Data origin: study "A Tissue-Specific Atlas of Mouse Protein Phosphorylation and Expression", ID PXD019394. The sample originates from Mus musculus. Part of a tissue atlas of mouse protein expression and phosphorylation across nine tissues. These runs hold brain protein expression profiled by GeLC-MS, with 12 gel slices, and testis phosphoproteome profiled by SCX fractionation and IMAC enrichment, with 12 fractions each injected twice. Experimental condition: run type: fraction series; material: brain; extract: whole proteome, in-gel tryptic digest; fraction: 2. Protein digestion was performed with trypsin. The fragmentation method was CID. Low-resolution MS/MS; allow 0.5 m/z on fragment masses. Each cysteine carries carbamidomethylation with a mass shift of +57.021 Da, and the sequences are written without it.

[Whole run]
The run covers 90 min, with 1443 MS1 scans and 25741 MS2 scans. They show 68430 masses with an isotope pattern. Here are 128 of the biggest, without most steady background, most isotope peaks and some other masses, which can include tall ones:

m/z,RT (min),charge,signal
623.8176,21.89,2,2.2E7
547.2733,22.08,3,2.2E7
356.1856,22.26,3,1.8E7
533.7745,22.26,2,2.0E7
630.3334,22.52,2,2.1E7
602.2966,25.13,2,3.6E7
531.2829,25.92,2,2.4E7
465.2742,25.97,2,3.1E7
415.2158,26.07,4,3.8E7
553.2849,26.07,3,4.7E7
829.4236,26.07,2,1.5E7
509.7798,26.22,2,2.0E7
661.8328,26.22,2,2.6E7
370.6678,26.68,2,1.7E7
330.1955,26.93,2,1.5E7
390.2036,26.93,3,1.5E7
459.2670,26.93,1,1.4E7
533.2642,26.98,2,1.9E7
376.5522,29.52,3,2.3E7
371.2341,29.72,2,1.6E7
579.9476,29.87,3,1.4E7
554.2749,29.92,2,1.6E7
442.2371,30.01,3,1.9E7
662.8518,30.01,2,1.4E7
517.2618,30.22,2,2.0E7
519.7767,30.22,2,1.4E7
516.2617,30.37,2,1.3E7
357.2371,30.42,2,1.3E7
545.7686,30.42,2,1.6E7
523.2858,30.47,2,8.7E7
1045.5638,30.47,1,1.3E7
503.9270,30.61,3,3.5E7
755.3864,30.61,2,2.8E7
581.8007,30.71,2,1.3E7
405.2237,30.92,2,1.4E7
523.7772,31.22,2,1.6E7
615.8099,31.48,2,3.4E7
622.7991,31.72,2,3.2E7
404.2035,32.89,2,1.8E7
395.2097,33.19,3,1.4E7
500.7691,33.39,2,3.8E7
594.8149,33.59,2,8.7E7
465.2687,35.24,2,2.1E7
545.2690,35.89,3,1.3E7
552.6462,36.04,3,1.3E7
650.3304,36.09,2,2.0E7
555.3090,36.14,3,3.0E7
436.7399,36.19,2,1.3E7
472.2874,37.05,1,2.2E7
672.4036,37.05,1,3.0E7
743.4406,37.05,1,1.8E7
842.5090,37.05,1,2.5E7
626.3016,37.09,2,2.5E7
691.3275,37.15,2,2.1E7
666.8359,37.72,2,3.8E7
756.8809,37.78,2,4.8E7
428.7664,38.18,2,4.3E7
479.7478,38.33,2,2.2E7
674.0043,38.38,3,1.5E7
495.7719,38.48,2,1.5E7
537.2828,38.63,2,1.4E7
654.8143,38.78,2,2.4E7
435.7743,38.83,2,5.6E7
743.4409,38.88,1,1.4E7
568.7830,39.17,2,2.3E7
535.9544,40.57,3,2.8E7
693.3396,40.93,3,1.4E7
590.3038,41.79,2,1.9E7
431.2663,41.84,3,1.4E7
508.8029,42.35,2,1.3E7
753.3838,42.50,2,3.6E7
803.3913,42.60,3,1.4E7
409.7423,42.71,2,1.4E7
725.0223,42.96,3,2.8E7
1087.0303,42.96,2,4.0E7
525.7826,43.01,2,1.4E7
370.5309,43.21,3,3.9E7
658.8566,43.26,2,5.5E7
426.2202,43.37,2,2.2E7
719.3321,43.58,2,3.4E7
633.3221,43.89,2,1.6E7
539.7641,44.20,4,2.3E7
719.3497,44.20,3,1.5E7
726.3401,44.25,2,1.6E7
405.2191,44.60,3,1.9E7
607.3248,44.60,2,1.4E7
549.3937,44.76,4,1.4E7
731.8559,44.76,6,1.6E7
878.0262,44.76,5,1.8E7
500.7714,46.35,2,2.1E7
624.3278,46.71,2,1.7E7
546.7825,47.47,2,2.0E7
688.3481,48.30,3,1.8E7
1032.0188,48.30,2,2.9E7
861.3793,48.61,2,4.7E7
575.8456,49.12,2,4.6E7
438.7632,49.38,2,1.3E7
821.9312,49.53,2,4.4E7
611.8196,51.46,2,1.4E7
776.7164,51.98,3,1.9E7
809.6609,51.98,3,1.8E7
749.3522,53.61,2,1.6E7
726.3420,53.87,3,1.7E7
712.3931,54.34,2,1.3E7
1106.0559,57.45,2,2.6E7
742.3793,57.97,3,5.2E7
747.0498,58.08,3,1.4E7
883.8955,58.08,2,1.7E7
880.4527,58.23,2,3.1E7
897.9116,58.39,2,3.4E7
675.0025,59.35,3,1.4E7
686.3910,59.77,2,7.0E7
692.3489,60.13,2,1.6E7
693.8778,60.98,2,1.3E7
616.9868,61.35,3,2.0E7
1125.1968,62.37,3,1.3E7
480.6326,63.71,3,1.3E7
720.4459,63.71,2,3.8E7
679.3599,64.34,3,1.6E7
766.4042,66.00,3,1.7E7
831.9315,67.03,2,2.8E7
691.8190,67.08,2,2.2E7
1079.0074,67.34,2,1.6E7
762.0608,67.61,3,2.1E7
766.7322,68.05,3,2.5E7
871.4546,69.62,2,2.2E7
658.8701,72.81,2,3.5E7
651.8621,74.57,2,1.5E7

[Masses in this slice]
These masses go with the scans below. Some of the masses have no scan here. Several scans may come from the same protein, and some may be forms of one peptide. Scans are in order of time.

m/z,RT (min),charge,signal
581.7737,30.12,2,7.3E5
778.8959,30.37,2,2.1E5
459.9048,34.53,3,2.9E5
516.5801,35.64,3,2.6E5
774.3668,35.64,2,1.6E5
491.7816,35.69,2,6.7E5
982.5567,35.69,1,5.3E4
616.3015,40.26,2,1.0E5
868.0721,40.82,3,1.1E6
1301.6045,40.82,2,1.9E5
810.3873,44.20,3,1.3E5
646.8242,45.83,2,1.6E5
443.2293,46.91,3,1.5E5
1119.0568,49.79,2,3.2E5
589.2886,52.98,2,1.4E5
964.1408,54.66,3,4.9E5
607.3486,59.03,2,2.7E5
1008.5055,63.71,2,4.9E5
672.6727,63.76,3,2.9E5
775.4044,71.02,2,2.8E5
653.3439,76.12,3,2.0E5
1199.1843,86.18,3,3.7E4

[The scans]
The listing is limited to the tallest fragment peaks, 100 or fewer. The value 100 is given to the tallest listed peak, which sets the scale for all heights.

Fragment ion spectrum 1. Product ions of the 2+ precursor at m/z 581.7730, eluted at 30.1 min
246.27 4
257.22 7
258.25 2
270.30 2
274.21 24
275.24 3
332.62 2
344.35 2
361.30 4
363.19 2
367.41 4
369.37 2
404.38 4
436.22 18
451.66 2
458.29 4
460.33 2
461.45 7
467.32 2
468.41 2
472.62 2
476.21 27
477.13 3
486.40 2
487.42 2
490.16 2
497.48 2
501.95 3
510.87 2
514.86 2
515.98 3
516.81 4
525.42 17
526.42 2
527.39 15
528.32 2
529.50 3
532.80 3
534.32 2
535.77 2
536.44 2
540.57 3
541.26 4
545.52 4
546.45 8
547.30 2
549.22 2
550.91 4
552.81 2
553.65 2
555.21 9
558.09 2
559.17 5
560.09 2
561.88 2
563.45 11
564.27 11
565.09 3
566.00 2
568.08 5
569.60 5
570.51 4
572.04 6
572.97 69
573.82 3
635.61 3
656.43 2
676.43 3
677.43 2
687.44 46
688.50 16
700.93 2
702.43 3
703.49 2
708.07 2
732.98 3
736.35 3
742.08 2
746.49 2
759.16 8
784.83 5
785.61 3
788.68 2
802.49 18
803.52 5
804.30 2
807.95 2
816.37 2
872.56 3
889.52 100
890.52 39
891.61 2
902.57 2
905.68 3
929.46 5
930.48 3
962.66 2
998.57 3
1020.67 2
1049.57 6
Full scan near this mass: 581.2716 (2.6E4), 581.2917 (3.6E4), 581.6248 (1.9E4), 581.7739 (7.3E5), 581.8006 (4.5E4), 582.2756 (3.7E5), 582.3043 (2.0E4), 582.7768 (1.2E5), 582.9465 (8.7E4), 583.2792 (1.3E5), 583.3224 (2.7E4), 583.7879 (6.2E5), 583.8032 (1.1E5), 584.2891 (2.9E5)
Candidate peptides:
1. LCSDPEGGLSK | almost certain, 99%
From: Zinc finger ZZ-type and EF-hand domain-containing protein 1 (Zzef1, Q5SSH7)
What each peak is: 246.27 a2+; 274.21 b2+; 361.30 b3+; 404.38 y4+; 436.22 y9-H2O++; 458.29 b4-H2O+; 476.21 b4+; 477.13 b4+ 13C; 525.42 y10++; 555.21 b5-H2O+; 572.97 precursor-H2O++; 687.44 y7+; 688.50 y7+ 13C; 702.43 b6+; 802.49 y8+; 803.52 y8+ 13C; 889.52 y9+; 890.52 y9+ 13C; 929.46 b9+; 930.48 b9+ 13C; 998.57 b10-H2O+; 1049.57 y10+

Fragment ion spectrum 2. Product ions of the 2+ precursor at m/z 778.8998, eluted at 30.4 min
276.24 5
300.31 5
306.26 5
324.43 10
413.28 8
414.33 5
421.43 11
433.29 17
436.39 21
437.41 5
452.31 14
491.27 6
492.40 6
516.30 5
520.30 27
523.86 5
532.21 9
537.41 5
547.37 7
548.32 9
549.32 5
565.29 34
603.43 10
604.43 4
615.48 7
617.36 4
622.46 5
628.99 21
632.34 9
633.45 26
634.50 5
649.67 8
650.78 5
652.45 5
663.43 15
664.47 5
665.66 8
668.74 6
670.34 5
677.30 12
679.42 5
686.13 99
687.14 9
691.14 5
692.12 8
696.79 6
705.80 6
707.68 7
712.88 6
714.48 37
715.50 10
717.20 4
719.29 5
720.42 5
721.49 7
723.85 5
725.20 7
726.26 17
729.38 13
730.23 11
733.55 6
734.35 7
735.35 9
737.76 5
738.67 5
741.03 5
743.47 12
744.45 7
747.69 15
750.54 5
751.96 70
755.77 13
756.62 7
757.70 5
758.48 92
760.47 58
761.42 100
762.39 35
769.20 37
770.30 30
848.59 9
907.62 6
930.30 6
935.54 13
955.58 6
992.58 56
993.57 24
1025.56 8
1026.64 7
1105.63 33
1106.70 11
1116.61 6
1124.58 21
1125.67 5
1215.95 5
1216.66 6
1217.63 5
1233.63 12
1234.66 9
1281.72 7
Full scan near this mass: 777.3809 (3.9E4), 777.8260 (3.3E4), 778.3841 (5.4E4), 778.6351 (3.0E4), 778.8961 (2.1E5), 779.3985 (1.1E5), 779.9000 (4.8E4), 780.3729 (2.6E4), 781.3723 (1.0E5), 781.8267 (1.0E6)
Candidate peptides:
1. SVHQLGSNMAVSQAK | almost certain, 99%
From: Zinc finger ZZ-type and EF-hand domain-containing protein 1 (Zzef1, Q5SSH7)
What each peak is: 306.26 b3-H2O+; 433.29 y4+; 452.31 b4+; 532.21 y5+; 537.41 a5+; 547.37 b5-H2O+; 548.32 b5-NH3+; 565.29 b5+; 603.43 y6+; 617.36 y12++; 622.46 b6+; 686.13 y13++; 734.35 y7+; 735.35 y14++; 848.59 y8+; 935.54 y9+; 992.58 y10+; 993.57 y10+ 13C; 1025.56 b10+; 1105.63 y11+; 1106.70 y11+ 13C; 1124.58 b11+; 1125.67 b11+ 13C; 1216.66 y12-NH3+; 1217.63 y12-NH3+ 13C; 1233.63 y12+; 1234.66 y12+ 13C

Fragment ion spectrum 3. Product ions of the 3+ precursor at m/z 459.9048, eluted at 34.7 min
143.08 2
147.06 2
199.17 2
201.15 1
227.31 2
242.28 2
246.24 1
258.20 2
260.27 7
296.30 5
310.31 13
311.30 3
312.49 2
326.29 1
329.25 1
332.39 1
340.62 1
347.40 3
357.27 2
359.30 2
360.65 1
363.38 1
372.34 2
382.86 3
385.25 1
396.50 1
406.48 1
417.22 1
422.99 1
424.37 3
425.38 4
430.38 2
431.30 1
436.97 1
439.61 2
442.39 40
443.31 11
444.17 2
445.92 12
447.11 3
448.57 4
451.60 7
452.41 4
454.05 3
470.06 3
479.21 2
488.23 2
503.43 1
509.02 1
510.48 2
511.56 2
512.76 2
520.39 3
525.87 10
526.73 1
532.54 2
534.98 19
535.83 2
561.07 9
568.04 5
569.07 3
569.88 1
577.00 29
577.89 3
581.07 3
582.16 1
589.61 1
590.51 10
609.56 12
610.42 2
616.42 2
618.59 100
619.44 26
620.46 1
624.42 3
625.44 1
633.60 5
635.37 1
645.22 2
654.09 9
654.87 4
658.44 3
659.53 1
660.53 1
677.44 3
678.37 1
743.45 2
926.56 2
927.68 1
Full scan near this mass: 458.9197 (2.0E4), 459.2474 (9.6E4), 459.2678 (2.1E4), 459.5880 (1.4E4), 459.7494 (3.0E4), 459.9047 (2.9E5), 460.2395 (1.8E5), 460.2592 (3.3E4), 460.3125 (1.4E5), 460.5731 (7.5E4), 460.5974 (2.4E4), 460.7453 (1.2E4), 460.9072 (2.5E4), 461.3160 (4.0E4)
Candidate peptides:
1. AADTEVRPLDYK | almost certain, 99%
From: Zinc finger ZZ-type and EF-hand domain-containing protein 1 (Zzef1, Q5SSH7)
What each peak is: 143.08 b2+; 310.31 y2+; 372.34 b7++; 425.38 y3+; 445.92 y7++; 488.23 b5+; 510.48 y8++; 525.87 b10-H2O++; 534.98 b10++; 561.07 y9++; 609.56 y10-H2O++; 618.59 y10++; 654.09 y11++

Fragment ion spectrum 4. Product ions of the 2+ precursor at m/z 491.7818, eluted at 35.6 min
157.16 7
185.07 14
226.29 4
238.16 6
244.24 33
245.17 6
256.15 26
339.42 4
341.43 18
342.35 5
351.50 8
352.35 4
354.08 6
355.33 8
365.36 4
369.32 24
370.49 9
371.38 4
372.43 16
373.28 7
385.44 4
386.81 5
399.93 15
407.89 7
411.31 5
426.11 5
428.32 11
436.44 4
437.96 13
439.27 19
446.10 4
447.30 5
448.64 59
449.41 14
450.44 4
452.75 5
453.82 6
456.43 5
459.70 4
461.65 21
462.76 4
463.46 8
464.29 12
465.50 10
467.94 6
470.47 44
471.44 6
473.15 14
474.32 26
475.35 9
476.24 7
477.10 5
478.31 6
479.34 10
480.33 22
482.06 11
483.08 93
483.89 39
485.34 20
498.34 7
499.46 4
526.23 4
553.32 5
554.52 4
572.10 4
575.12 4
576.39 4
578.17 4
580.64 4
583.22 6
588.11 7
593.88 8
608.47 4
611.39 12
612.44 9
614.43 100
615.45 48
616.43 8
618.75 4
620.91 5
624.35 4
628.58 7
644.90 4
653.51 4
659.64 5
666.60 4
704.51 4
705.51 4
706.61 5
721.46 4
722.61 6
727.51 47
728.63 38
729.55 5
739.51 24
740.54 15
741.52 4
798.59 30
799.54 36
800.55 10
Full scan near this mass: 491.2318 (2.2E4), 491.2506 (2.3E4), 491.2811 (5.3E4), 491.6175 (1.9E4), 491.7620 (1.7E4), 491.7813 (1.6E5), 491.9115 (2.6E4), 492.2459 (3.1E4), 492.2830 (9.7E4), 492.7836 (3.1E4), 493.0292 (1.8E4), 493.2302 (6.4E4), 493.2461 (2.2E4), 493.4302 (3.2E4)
Candidate peptides:
1. SPALEIQPK | almost certain, 99%
From: Zinc finger ZZ-type and EF-hand domain-containing protein 1 (Zzef1, Q5SSH7)
What each peak is: 157.16 a2+; 185.07 b2+; 238.16 b3-H2O+; 244.24 y2+; 256.15 b3+; 355.33 y3-NH3+ or y6-H2O++; 369.32 b4+; 370.49 b4+ 13C; 372.43 y3+; 399.93 y7++; 448.64 y8++; 480.33 b5-H2O+; 483.08 precursor-H2O++; 485.34 y4+; 498.34 b5+; 611.39 b6+; 614.43 y5+; 615.45 y5+ 13C; 721.46 b7-H2O+; 727.51 y6+; 739.51 b7+; 798.59 y7+

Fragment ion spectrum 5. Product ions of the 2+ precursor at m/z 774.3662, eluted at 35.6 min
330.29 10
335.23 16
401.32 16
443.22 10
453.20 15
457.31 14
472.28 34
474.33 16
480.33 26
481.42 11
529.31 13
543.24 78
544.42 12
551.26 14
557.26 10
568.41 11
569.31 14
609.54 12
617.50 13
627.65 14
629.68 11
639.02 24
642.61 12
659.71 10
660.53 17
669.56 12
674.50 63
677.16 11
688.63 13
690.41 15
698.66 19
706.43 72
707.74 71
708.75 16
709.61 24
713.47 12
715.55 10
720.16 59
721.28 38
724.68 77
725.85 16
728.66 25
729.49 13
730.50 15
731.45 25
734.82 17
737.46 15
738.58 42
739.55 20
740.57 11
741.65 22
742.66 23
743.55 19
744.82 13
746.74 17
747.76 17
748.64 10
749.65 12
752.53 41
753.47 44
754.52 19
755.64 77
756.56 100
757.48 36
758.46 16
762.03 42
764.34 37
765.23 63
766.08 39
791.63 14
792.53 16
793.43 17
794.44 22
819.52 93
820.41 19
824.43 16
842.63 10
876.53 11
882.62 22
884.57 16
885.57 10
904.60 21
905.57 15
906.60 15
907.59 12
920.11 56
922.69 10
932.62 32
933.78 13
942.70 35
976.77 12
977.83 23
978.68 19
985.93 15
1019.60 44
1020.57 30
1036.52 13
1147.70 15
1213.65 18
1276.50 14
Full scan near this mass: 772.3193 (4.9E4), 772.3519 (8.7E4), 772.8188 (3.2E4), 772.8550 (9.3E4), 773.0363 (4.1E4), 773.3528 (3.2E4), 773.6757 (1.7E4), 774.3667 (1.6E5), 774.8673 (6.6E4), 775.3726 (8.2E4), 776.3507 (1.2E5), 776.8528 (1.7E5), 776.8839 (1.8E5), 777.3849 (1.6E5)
Candidate peptides:
1. AEAEQSILYAHCR | almost certain, 99%
From: Zinc finger ZZ-type and EF-hand domain-containing protein 1 (Zzef1, Q5SSH7)
What each peak is: 335.23 y2+; 401.32 b4+; 472.28 y3+; 529.31 b5+; 543.24 y4+; 544.42 y4+ 13C; 639.02 y10++; 674.50 y11++; 706.43 y5+; 765.23 precursor-H2O++; 819.52 y6+; 820.41 y6+ 13C; 932.62 y7+; 933.78 y7+ 13C; 1019.60 y8+; 1020.57 y8+ 13C; 1147.70 y9+; 1213.65 b11+

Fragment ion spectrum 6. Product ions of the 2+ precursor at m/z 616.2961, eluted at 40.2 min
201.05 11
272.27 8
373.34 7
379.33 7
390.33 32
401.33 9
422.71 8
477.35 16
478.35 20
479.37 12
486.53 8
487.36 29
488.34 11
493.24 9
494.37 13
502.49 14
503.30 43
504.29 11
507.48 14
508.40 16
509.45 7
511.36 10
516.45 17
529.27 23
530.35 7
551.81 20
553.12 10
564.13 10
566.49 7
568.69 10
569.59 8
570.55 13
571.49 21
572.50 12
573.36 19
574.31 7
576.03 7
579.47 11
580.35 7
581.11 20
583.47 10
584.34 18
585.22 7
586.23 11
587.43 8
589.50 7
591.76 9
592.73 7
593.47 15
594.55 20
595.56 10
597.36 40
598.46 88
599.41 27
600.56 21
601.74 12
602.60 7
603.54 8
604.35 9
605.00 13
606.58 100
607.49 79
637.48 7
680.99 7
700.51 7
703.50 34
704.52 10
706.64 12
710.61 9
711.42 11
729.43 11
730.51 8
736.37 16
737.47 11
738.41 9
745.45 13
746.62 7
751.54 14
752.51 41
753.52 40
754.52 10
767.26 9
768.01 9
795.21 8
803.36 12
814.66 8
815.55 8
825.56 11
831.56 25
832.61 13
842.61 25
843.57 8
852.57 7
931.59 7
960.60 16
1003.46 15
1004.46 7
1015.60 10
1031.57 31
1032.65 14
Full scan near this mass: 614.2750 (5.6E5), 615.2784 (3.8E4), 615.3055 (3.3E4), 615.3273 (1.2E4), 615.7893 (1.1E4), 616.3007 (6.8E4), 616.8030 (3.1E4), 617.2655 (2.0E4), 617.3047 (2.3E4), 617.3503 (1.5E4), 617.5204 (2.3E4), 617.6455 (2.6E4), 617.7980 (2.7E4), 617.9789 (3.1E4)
Relative to scan 5, this peptide measures about 316.14 Da lighter. Recurring here: scan 5's b4+ and b5+. Shifted by that mass, divided by the ion's charge: scan 5's y5+ to 390.33 (y3+ here), y6+ to 503.30 (y4+ here), y8+ to 703.50 (y6+ here), y9+ to 831.56 (y7+ here), y11++ to 516.45 (y9++ here).
Candidate peptides:
1. AEAEQSILYAH | highly likely, 90%
From: Zinc finger ZZ-type and EF-hand domain-containing protein 1 (Zzef1, Q5SSH7)
What each peak is: 201.05 b2+; 272.27 b3+; 390.33 y3+; 401.33 b4+; 503.30 y4+; 504.29 y4+ 13C; 511.36 b5-H2O+; 516.45 y9++; 529.27 b5+; 530.35 b5+ 13C; 581.11 y10++; 703.50 y6+; 704.52 y6+ 13C; 711.42 b7-H2O+; 729.43 b7+; 831.56 y7+; 832.61 y7+ 13C; 842.61 b8+; 843.57 b8+ 13C; 960.60 y8+; 1031.57 y9+; 1032.65 y9+ 13C

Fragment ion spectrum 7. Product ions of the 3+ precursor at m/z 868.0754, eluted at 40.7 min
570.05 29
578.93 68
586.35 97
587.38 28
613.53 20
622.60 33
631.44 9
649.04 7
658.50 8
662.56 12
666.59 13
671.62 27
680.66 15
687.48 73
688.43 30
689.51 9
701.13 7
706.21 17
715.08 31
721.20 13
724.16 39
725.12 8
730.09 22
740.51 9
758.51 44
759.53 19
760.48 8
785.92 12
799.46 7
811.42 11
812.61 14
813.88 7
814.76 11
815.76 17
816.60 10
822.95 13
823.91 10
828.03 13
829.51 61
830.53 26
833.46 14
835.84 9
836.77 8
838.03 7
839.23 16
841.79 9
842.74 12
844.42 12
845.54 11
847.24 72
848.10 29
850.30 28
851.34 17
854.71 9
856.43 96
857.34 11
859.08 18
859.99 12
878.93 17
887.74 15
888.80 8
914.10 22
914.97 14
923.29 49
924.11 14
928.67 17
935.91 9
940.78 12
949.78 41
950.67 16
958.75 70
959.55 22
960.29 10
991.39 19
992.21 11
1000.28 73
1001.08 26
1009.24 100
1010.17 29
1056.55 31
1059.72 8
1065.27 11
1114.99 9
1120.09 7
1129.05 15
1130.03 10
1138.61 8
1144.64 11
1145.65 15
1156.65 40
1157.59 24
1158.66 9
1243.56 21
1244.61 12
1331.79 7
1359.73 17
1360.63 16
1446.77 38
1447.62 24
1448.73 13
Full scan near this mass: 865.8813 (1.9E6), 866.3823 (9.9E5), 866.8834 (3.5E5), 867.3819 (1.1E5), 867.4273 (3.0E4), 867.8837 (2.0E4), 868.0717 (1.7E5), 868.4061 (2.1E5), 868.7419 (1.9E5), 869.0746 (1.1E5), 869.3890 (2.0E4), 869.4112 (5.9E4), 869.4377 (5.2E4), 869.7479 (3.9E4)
Candidate peptides:
1. TSSVVEEHFQGSASPTEAATPAAGDR | almost certain, 99%
From: Zinc finger ZZ-type and EF-hand domain-containing protein 1 (Zzef1, Q5SSH7)
What each peak is: 578.93 y12++; 586.35 y6+; 587.38 y6+ 13C; 622.60 y13++; 649.04 y14-H2O++; 680.66 b13++; 687.48 y7+; 688.43 y7+ 13C; 715.08 b14-H2O++; 724.16 b14++; 730.09 y16++; 740.51 y8-H2O+; 758.51 y8+; 759.53 y8+ 13C; 822.95 b16++; 829.51 y9+; 830.53 y9+ 13C; 887.74 b17++; 923.29 b18++; 958.75 b19++; 1000.28 b20-H2O++ or y20++; 1009.24 b20++; 1059.72 y11+; 1065.27 y21++; 1138.61 y12-H2O+; 1144.64 b10+; 1156.65 y12+; 1157.59 y12+ 13C; 1359.73 b13+; 1360.63 b13+ 13C; 1446.77 b14+; 1447.62 b14+ 13C

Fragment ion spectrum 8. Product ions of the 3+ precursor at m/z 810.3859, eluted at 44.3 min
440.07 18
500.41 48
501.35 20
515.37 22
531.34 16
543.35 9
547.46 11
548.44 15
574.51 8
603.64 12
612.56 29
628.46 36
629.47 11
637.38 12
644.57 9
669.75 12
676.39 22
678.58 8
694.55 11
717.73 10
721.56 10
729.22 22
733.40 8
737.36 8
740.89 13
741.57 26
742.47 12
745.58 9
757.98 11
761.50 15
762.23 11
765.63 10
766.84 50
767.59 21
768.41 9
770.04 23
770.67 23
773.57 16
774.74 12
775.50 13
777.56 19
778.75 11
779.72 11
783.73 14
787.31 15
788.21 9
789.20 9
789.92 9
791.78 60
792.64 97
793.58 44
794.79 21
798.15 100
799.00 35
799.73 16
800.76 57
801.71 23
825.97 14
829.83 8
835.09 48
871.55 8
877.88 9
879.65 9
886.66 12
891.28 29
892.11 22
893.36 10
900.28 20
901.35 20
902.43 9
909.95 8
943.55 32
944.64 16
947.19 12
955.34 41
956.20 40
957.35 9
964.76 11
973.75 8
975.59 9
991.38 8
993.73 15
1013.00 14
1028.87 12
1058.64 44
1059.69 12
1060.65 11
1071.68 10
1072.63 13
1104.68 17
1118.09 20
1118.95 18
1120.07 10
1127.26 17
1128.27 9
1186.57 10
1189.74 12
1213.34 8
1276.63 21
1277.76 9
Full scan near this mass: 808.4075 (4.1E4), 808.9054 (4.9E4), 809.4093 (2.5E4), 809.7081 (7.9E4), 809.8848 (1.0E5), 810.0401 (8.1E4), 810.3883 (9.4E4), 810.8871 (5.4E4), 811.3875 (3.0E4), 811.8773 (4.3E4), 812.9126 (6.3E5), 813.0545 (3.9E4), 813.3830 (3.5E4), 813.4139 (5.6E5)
Candidate peptides:
1. ENCDKLETVDETDHLQPLDR isolated at M+2 | highly likely, 85%
From: Zinc finger ZZ-type and EF-hand domain-containing protein 1 (Zzef1, Q5SSH7)
What each peak is: 500.41 y4+; 501.35 y4+ 13C; 612.56 y10++; 628.46 y5+; 629.47 y5+ 13C; 741.57 y6+; 742.47 y6+ 13C; 770.04 y13++; 775.50 b13++; 871.55 b7-H2O+; 891.28 y15++; 955.34 y16++; 964.76 b16++; 993.73 y8+; 1127.26 b19++

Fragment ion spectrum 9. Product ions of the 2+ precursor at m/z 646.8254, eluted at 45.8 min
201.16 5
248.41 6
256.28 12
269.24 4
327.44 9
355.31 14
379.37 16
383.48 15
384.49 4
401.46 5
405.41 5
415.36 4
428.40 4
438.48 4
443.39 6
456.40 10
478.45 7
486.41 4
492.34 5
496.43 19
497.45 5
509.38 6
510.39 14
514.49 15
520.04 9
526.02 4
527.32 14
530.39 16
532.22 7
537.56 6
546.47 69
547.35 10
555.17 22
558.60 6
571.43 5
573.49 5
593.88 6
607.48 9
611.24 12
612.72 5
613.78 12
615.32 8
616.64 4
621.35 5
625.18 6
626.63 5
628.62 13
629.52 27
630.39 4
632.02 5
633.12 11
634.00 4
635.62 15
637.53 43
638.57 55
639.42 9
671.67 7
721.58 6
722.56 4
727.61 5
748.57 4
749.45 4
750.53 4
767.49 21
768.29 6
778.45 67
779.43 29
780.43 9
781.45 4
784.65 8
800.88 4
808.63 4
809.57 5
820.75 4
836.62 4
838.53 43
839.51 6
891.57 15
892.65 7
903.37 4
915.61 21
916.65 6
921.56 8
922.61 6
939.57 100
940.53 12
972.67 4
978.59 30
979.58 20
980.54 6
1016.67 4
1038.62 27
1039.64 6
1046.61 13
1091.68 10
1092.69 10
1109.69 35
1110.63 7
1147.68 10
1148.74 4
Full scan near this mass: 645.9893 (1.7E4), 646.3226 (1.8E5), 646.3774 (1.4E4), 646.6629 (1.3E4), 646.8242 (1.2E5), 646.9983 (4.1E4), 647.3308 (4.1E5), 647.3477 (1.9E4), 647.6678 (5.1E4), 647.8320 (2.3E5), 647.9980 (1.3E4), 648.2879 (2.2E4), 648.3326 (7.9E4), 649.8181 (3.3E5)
Candidate peptides:
1. SLLSLGNDSEEK isolated at M+1 | almost certain, 99%
From: Zinc finger ZZ-type and EF-hand domain-containing protein 1 (Zzef1, Q5SSH7)
What each peak is: 201.16 b2+; 383.48 b4-H2O+; 384.49 b4-H2O+ 13C; 401.46 b4+; 405.41 y3+; 486.41 a5+; 492.34 y4+; 496.43 b5-H2O+; 497.45 b5-H2O+ 13C; 514.49 b5+; 546.47 y10++; 571.43 b6+; 607.48 y5+; 637.53 precursor-H2O++; 778.45 y7+; 779.43 y7+ 13C; 891.57 y8+; 892.65 y8+ 13C; 978.59 y9+; 979.58 y9+ 13C; 1016.67 b10+; 1091.68 y10+

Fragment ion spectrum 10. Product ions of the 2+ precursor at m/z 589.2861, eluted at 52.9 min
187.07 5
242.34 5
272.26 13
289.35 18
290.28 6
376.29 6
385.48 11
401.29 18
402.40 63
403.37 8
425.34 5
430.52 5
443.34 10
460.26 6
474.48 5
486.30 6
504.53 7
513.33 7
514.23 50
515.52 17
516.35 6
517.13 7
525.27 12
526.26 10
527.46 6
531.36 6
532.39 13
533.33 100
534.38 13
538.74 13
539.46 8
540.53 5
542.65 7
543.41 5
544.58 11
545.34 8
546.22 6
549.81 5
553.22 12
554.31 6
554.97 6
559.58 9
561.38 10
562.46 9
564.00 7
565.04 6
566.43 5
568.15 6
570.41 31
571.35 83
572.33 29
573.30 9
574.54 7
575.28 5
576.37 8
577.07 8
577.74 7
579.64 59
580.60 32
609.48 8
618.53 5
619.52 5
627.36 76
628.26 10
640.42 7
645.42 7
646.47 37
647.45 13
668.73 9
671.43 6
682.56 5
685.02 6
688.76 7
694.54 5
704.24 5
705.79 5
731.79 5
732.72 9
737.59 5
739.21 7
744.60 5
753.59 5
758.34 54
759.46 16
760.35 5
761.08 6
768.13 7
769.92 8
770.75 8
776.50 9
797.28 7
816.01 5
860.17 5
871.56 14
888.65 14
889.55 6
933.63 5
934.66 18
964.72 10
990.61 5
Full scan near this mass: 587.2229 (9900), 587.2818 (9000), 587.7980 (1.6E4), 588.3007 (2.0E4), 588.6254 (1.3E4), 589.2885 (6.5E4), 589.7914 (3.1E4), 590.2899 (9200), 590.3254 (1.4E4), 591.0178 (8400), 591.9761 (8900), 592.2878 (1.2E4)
Candidate peptides:
1. ECELLMLNR | almost certain, 99%
From: Zinc finger ZZ-type and EF-hand domain-containing protein 1 (Zzef1, Q5SSH7)
What each peak is: 272.26 b2-H2O+ or y2-NH3+; 289.35 y2+; 401.29 b3-H2O+; 402.40 y3+; 403.37 y3+ 13C; 514.23 b4-H2O+; 532.39 b4+; 533.33 y4+; 534.38 y4+ 13C; 627.36 b5-H2O+; 628.26 b5-H2O+ 13C; 645.42 b5+; 646.47 y5+; 647.45 y5+ 13C; 776.50 b6+; 871.56 b7-H2O+ or y7-NH3+; 888.65 y7+

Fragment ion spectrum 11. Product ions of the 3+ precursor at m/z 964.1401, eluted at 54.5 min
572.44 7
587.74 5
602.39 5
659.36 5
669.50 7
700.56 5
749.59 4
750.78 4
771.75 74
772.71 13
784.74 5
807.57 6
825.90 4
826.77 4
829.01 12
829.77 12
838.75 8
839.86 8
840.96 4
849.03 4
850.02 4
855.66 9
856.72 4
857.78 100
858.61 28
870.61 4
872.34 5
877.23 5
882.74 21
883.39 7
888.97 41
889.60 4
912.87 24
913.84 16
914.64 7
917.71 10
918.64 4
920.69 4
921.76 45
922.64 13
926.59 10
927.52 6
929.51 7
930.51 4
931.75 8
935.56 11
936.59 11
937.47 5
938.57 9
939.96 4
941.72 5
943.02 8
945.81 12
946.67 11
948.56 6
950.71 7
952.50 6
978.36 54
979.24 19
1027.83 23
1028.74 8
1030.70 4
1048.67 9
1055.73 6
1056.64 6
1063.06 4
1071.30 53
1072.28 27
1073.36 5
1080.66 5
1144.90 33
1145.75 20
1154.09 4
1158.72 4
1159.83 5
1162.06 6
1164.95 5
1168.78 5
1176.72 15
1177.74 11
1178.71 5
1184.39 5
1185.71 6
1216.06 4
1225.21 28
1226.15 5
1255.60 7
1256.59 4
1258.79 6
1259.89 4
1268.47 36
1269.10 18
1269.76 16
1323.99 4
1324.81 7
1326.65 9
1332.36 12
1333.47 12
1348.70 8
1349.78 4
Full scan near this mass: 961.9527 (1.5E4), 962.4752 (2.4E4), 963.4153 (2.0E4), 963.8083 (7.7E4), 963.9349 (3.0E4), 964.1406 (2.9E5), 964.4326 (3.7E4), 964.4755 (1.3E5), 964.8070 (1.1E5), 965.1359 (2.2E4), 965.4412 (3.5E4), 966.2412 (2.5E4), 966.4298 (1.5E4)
Candidate peptides:
1. LLQSCFSVLQGDPQ[+0.9840]AASEEEKPTAQR | more likely than not, 75%
2. LLQSCFSVLQGDPQAASEEEKPTAQR isolated at M+1 | less likely, 10%
3. LLQSCFSVLQ[+0.9840]GDPQAASEEEKPTAQR | less likely, 5%
From: Zinc finger ZZ-type and EF-hand domain-containing protein 1 (Zzef1, Q5SSH7)
What each peak is (top candidate): 572.44 y5+; 602.39 b5+; 700.56 y6+; 749.59 b6+; 771.75 y14++; 857.78 y16++; 888.97 y24+++; 921.76 y17++; 935.56 b8+; 978.36 y18++; 1048.67 b9+; 1071.30 y20++; 1144.90 y21++; 1158.72 b10-H2O+; 1176.72 b10+; 1177.74 b10+ 13C; 1225.21 y22++; 1268.47 y23++; 1348.70 b12+; 1349.78 b12+ 13C

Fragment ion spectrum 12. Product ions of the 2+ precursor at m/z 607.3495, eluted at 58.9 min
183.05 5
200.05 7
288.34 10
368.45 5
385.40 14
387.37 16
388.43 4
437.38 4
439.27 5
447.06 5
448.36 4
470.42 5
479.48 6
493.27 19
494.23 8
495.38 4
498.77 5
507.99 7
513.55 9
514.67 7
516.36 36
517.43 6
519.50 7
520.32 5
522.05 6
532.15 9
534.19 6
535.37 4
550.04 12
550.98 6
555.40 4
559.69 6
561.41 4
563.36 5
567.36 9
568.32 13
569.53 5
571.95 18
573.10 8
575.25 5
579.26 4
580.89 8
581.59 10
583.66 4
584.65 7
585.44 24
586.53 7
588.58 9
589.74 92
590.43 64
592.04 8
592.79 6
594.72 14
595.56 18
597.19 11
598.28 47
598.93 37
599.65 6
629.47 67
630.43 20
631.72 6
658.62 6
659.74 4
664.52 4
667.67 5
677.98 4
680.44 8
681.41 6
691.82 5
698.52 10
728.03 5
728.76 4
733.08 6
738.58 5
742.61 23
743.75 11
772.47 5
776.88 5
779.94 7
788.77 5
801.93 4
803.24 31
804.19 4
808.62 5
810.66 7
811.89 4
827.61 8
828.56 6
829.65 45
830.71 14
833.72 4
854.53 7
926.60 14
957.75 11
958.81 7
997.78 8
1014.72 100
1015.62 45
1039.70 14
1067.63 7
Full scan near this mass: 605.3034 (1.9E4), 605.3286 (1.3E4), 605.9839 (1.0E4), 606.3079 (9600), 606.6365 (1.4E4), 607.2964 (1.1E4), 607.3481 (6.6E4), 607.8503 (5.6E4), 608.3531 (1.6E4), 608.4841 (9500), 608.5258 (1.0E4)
Candidate peptides:
1. AQGQSILEVLR | almost certain, 99%
From: Zinc finger ZZ-type and EF-hand domain-containing protein 1 (Zzef1, Q5SSH7)
What each peak is: 288.34 y2+; 385.40 b4+; 387.37 y3+; 388.43 y3+ 13C; 516.36 y4+; 517.43 y4+ 13C; 567.36 b6-H2O+; 568.32 b6-NH3+; 571.95 y10++; 585.44 b6+; 586.53 b6+ 13C; 598.28 precursor-H2O++; 629.47 y5+; 630.43 y5+ 13C; 680.44 b7-H2O+; 698.52 b7+; 742.61 y6+; 743.75 y6+ 13C; 827.61 b8+; 829.65 y7+; 830.71 y7+ 13C; 926.60 b9+; 957.75 y8+; 958.81 y8+ 13C; 1014.72 y9+; 1015.62 y9+ 13C; 1039.70 b10+

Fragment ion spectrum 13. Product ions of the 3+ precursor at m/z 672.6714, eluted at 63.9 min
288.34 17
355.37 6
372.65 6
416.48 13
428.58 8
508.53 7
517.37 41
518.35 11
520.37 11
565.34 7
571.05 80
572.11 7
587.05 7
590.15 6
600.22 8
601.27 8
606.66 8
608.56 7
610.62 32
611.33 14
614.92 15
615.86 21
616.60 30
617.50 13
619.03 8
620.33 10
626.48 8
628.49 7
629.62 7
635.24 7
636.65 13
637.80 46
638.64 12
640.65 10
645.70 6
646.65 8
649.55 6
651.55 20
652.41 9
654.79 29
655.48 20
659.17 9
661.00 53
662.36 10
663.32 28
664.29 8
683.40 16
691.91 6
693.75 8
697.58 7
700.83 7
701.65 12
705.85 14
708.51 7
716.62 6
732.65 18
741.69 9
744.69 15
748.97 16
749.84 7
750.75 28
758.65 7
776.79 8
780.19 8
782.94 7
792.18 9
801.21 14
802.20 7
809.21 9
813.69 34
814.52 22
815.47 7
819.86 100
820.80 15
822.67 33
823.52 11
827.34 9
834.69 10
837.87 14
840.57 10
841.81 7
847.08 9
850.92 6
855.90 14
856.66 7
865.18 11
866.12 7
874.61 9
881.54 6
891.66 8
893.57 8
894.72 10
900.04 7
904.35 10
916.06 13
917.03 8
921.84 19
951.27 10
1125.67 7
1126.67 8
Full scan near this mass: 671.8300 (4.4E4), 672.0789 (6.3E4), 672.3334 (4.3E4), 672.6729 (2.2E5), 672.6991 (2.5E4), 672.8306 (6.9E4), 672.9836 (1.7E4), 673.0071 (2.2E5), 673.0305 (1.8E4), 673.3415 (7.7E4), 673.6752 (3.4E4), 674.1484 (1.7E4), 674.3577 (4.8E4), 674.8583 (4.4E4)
Candidate peptides:
1. ASTIFSTGSDSAFQVTQIR | almost certain, 99%
From: Zinc finger ZZ-type and EF-hand domain-containing protein 1 (Zzef1, Q5SSH7)
What each peak is: 288.34 y2+; 355.37 b4-H2O+; 416.48 y3+; 517.37 y4+; 518.35 y4+ 13C; 520.37 b5+; 616.60 y5+; 617.50 y5+ 13C; 626.48 y11++; 705.85 y13++; 708.51 b7+; 741.69 b15-H2O++; 744.69 y6+; 748.97 y14++; 750.75 b15++; 792.18 b16-H2O++; 801.21 b16++; 813.69 y15-H2O++; 822.67 y15++; 865.18 b17++; 874.61 y7-NH3+; 891.66 y7+; 921.84 b18++; 1125.67 b12+

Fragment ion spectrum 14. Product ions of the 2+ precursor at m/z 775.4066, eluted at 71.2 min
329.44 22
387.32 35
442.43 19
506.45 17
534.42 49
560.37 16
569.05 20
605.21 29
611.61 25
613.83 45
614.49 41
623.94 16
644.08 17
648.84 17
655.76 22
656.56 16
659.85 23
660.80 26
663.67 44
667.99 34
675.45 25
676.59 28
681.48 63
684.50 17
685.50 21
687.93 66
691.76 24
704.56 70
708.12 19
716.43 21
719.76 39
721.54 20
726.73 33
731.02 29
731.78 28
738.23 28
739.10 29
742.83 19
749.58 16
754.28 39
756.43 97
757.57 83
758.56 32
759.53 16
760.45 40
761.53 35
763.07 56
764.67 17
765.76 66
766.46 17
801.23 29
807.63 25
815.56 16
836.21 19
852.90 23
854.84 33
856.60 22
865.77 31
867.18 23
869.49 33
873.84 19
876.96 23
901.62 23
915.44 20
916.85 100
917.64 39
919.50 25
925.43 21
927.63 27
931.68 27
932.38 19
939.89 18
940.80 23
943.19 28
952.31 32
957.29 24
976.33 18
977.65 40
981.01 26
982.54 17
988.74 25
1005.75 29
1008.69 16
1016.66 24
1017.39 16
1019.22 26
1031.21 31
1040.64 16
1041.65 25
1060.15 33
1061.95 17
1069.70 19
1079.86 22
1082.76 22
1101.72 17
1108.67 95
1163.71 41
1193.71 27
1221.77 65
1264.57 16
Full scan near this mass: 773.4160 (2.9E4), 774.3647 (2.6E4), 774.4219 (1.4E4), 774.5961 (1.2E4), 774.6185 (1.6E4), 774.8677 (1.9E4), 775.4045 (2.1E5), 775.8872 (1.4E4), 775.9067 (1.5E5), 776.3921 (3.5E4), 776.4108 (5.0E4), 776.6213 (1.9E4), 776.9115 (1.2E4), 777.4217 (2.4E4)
Candidate peptides:
1. NTLLN[+0.9840]GAAIFFPDR | highly likely, 90%
From: Zinc finger ZZ-type and EF-hand domain-containing protein 1 (Zzef1, Q5SSH7)
What each peak is: 329.44 b3+; 387.32 y3+; 442.43 b4+; 534.42 y4+; 611.61 y11++; 614.49 b6+; 667.99 y12++; 681.48 y5+; 685.50 b7+; 756.43 b8+; 766.46 precursor-H2O++; 869.49 b9+; 1016.66 b10+; 1108.67 y10+; 1163.71 b11+; 1221.77 y11+

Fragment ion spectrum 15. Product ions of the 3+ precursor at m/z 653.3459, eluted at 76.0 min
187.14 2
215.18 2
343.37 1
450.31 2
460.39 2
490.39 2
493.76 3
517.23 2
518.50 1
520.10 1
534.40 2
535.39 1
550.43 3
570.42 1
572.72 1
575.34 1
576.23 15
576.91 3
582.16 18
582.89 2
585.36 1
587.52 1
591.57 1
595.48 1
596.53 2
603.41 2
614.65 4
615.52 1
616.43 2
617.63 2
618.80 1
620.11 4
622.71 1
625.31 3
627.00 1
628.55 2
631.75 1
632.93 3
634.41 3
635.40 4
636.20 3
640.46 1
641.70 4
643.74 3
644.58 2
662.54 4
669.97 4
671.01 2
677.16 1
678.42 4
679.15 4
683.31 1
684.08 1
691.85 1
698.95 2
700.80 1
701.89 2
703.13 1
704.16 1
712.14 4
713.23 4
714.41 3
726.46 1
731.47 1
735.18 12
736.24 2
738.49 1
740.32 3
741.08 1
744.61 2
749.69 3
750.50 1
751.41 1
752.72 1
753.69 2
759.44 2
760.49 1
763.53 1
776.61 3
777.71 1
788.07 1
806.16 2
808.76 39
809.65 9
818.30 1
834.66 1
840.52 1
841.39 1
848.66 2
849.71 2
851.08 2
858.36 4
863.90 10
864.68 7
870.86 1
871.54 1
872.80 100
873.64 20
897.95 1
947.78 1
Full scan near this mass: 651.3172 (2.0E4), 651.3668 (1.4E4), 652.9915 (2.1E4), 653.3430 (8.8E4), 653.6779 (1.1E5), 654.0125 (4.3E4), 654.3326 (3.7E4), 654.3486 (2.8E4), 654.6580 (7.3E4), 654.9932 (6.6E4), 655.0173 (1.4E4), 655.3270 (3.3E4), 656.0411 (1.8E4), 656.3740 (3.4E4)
Candidate peptides:
1. TLQFIQQLSHDLMQQK | almost certain, 99%
From: Zinc finger ZZ-type and EF-hand domain-containing protein 1 (Zzef1, Q5SSH7)
What each peak is: 215.18 b2+; 493.76 y8++; 517.23 y4-NH3+; 550.43 y9++; 576.23 y14-H2O+++; 582.16 y14+++; 678.42 y11++; 735.18 y12++; 808.76 y13++; 863.90 y14-NH3++ or y14-H2O++; 872.80 y14++

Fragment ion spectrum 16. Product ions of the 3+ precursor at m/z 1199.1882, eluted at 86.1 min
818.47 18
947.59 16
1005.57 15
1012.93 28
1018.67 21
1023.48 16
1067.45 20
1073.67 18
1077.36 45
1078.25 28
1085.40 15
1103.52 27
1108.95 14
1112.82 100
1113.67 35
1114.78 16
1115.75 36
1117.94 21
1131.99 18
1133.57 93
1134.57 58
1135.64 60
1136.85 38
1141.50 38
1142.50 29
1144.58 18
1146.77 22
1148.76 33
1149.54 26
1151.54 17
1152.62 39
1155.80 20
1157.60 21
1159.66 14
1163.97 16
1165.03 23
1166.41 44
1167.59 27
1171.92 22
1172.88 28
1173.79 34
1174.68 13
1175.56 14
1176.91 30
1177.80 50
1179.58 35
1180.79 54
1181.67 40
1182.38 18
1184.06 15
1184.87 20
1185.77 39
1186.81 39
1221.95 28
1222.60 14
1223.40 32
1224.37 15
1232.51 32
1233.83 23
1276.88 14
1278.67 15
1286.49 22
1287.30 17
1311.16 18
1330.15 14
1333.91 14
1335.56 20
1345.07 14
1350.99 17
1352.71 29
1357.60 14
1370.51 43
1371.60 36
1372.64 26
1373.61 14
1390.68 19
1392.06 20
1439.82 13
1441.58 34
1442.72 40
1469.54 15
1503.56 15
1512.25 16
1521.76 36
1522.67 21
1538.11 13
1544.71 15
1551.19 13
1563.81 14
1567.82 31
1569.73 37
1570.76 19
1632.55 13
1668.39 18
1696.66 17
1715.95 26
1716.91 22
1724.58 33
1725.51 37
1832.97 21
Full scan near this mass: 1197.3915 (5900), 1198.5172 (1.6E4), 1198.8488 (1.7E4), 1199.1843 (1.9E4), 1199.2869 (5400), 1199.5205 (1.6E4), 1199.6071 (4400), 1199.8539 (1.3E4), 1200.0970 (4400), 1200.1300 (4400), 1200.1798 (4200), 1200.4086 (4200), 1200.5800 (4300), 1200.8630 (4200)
Candidate peptides:
1. GAGCSGEQFEEAFAQFDAEGDGTVDAENMLEALK isolated at M+2 | more likely than not, 65%
2. GAGCSGEQFEEAFAQ[+0.9840]FDAEGDGTVDAENMLEALK isolated at M+1 | less likely, 20%
From: Zinc finger ZZ-type and EF-hand domain-containing protein 1 (Zzef1, Q5SSH7)
What each peak is (top candidate): 818.47 y7+; 947.59 y8+; 1012.93 y19++; 1018.67 y9+; 1023.48 b10+; 1077.36 y20++; 1112.82 y21++; 1133.57 y10+; 1134.57 y10+ 13C; 1223.40 b12+; 1224.37 b12+ 13C; 1232.51 y11+; 1370.51 b13+; 1371.60 b13+ 13C; 1390.68 y13+; 1441.58 b14+; 1544.71 y15-H2O+; 1567.82 b30++; 1569.73 b15+; 1570.76 b15+ 13C; 1724.58 b33++

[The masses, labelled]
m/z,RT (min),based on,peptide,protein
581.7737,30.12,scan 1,LCSDPEGGLSK,Zzef1
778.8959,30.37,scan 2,SVHQLGSNMAVSQAK,Zzef1
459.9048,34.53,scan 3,AADTEVRPLDYK,Zzef1
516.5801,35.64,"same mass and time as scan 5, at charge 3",AEAEQSILYAHCR,Zzef1
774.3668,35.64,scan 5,AEAEQSILYAHCR,Zzef1
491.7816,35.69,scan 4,SPALEIQPK,Zzef1
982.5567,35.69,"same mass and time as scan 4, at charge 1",SPALEIQPK,Zzef1
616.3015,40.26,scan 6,AEAEQSILYAH,Zzef1
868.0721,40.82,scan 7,TSSVVEEHFQGSASPTEAATPAAGDR,Zzef1
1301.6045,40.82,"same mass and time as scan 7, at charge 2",TSSVVEEHFQGSASPTEAATPAAGDR,Zzef1
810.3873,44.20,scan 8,ENCDKLETVDETDHLQPLDR isolated at M+2,Zzef1
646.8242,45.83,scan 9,SLLSLGNDSEEK isolated at M+1,Zzef1
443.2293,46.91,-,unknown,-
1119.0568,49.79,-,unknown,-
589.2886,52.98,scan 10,ECELLMLNR,Zzef1
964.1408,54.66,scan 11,LLQSCFSVLQGDPQ[+0.9840]AASEEEKPTAQR (uncertain),Zzef1
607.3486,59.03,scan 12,AQGQSILEVLR,Zzef1
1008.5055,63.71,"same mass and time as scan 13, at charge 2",ASTIFSTGSDSAFQVTQIR,Zzef1
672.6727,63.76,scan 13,ASTIFSTGSDSAFQVTQIR,Zzef1
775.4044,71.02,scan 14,NTLLN[+0.9840]GAAIFFPDR,Zzef1
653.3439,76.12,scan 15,TLQFIQQLSHDLMQQK,Zzef1
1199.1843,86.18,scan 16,GAGCSGEQFEEAFAQFDAEGDGTVDAENMLEALK isolated at M+2 (uncertain),Zzef1

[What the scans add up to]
- Scans 1, 2, 3, 4, 5, 6, 7, 8, 9, 10, 11, 12, 13, 14, 15 and 16: 16 peptides of Zinc finger ZZ-type and EF-hand domain-containing protein 1 (Zzef1, Q5SSH7). These scans cover residues 108-141, 568-586, 708-720, 735-750, 795-820, 857-870, 943-951, 1068-1078, 1226-1240, 1392-1403, 1439-1458, 1462-1496, 1581-1591 and 2001-2012 of its 2924 residues.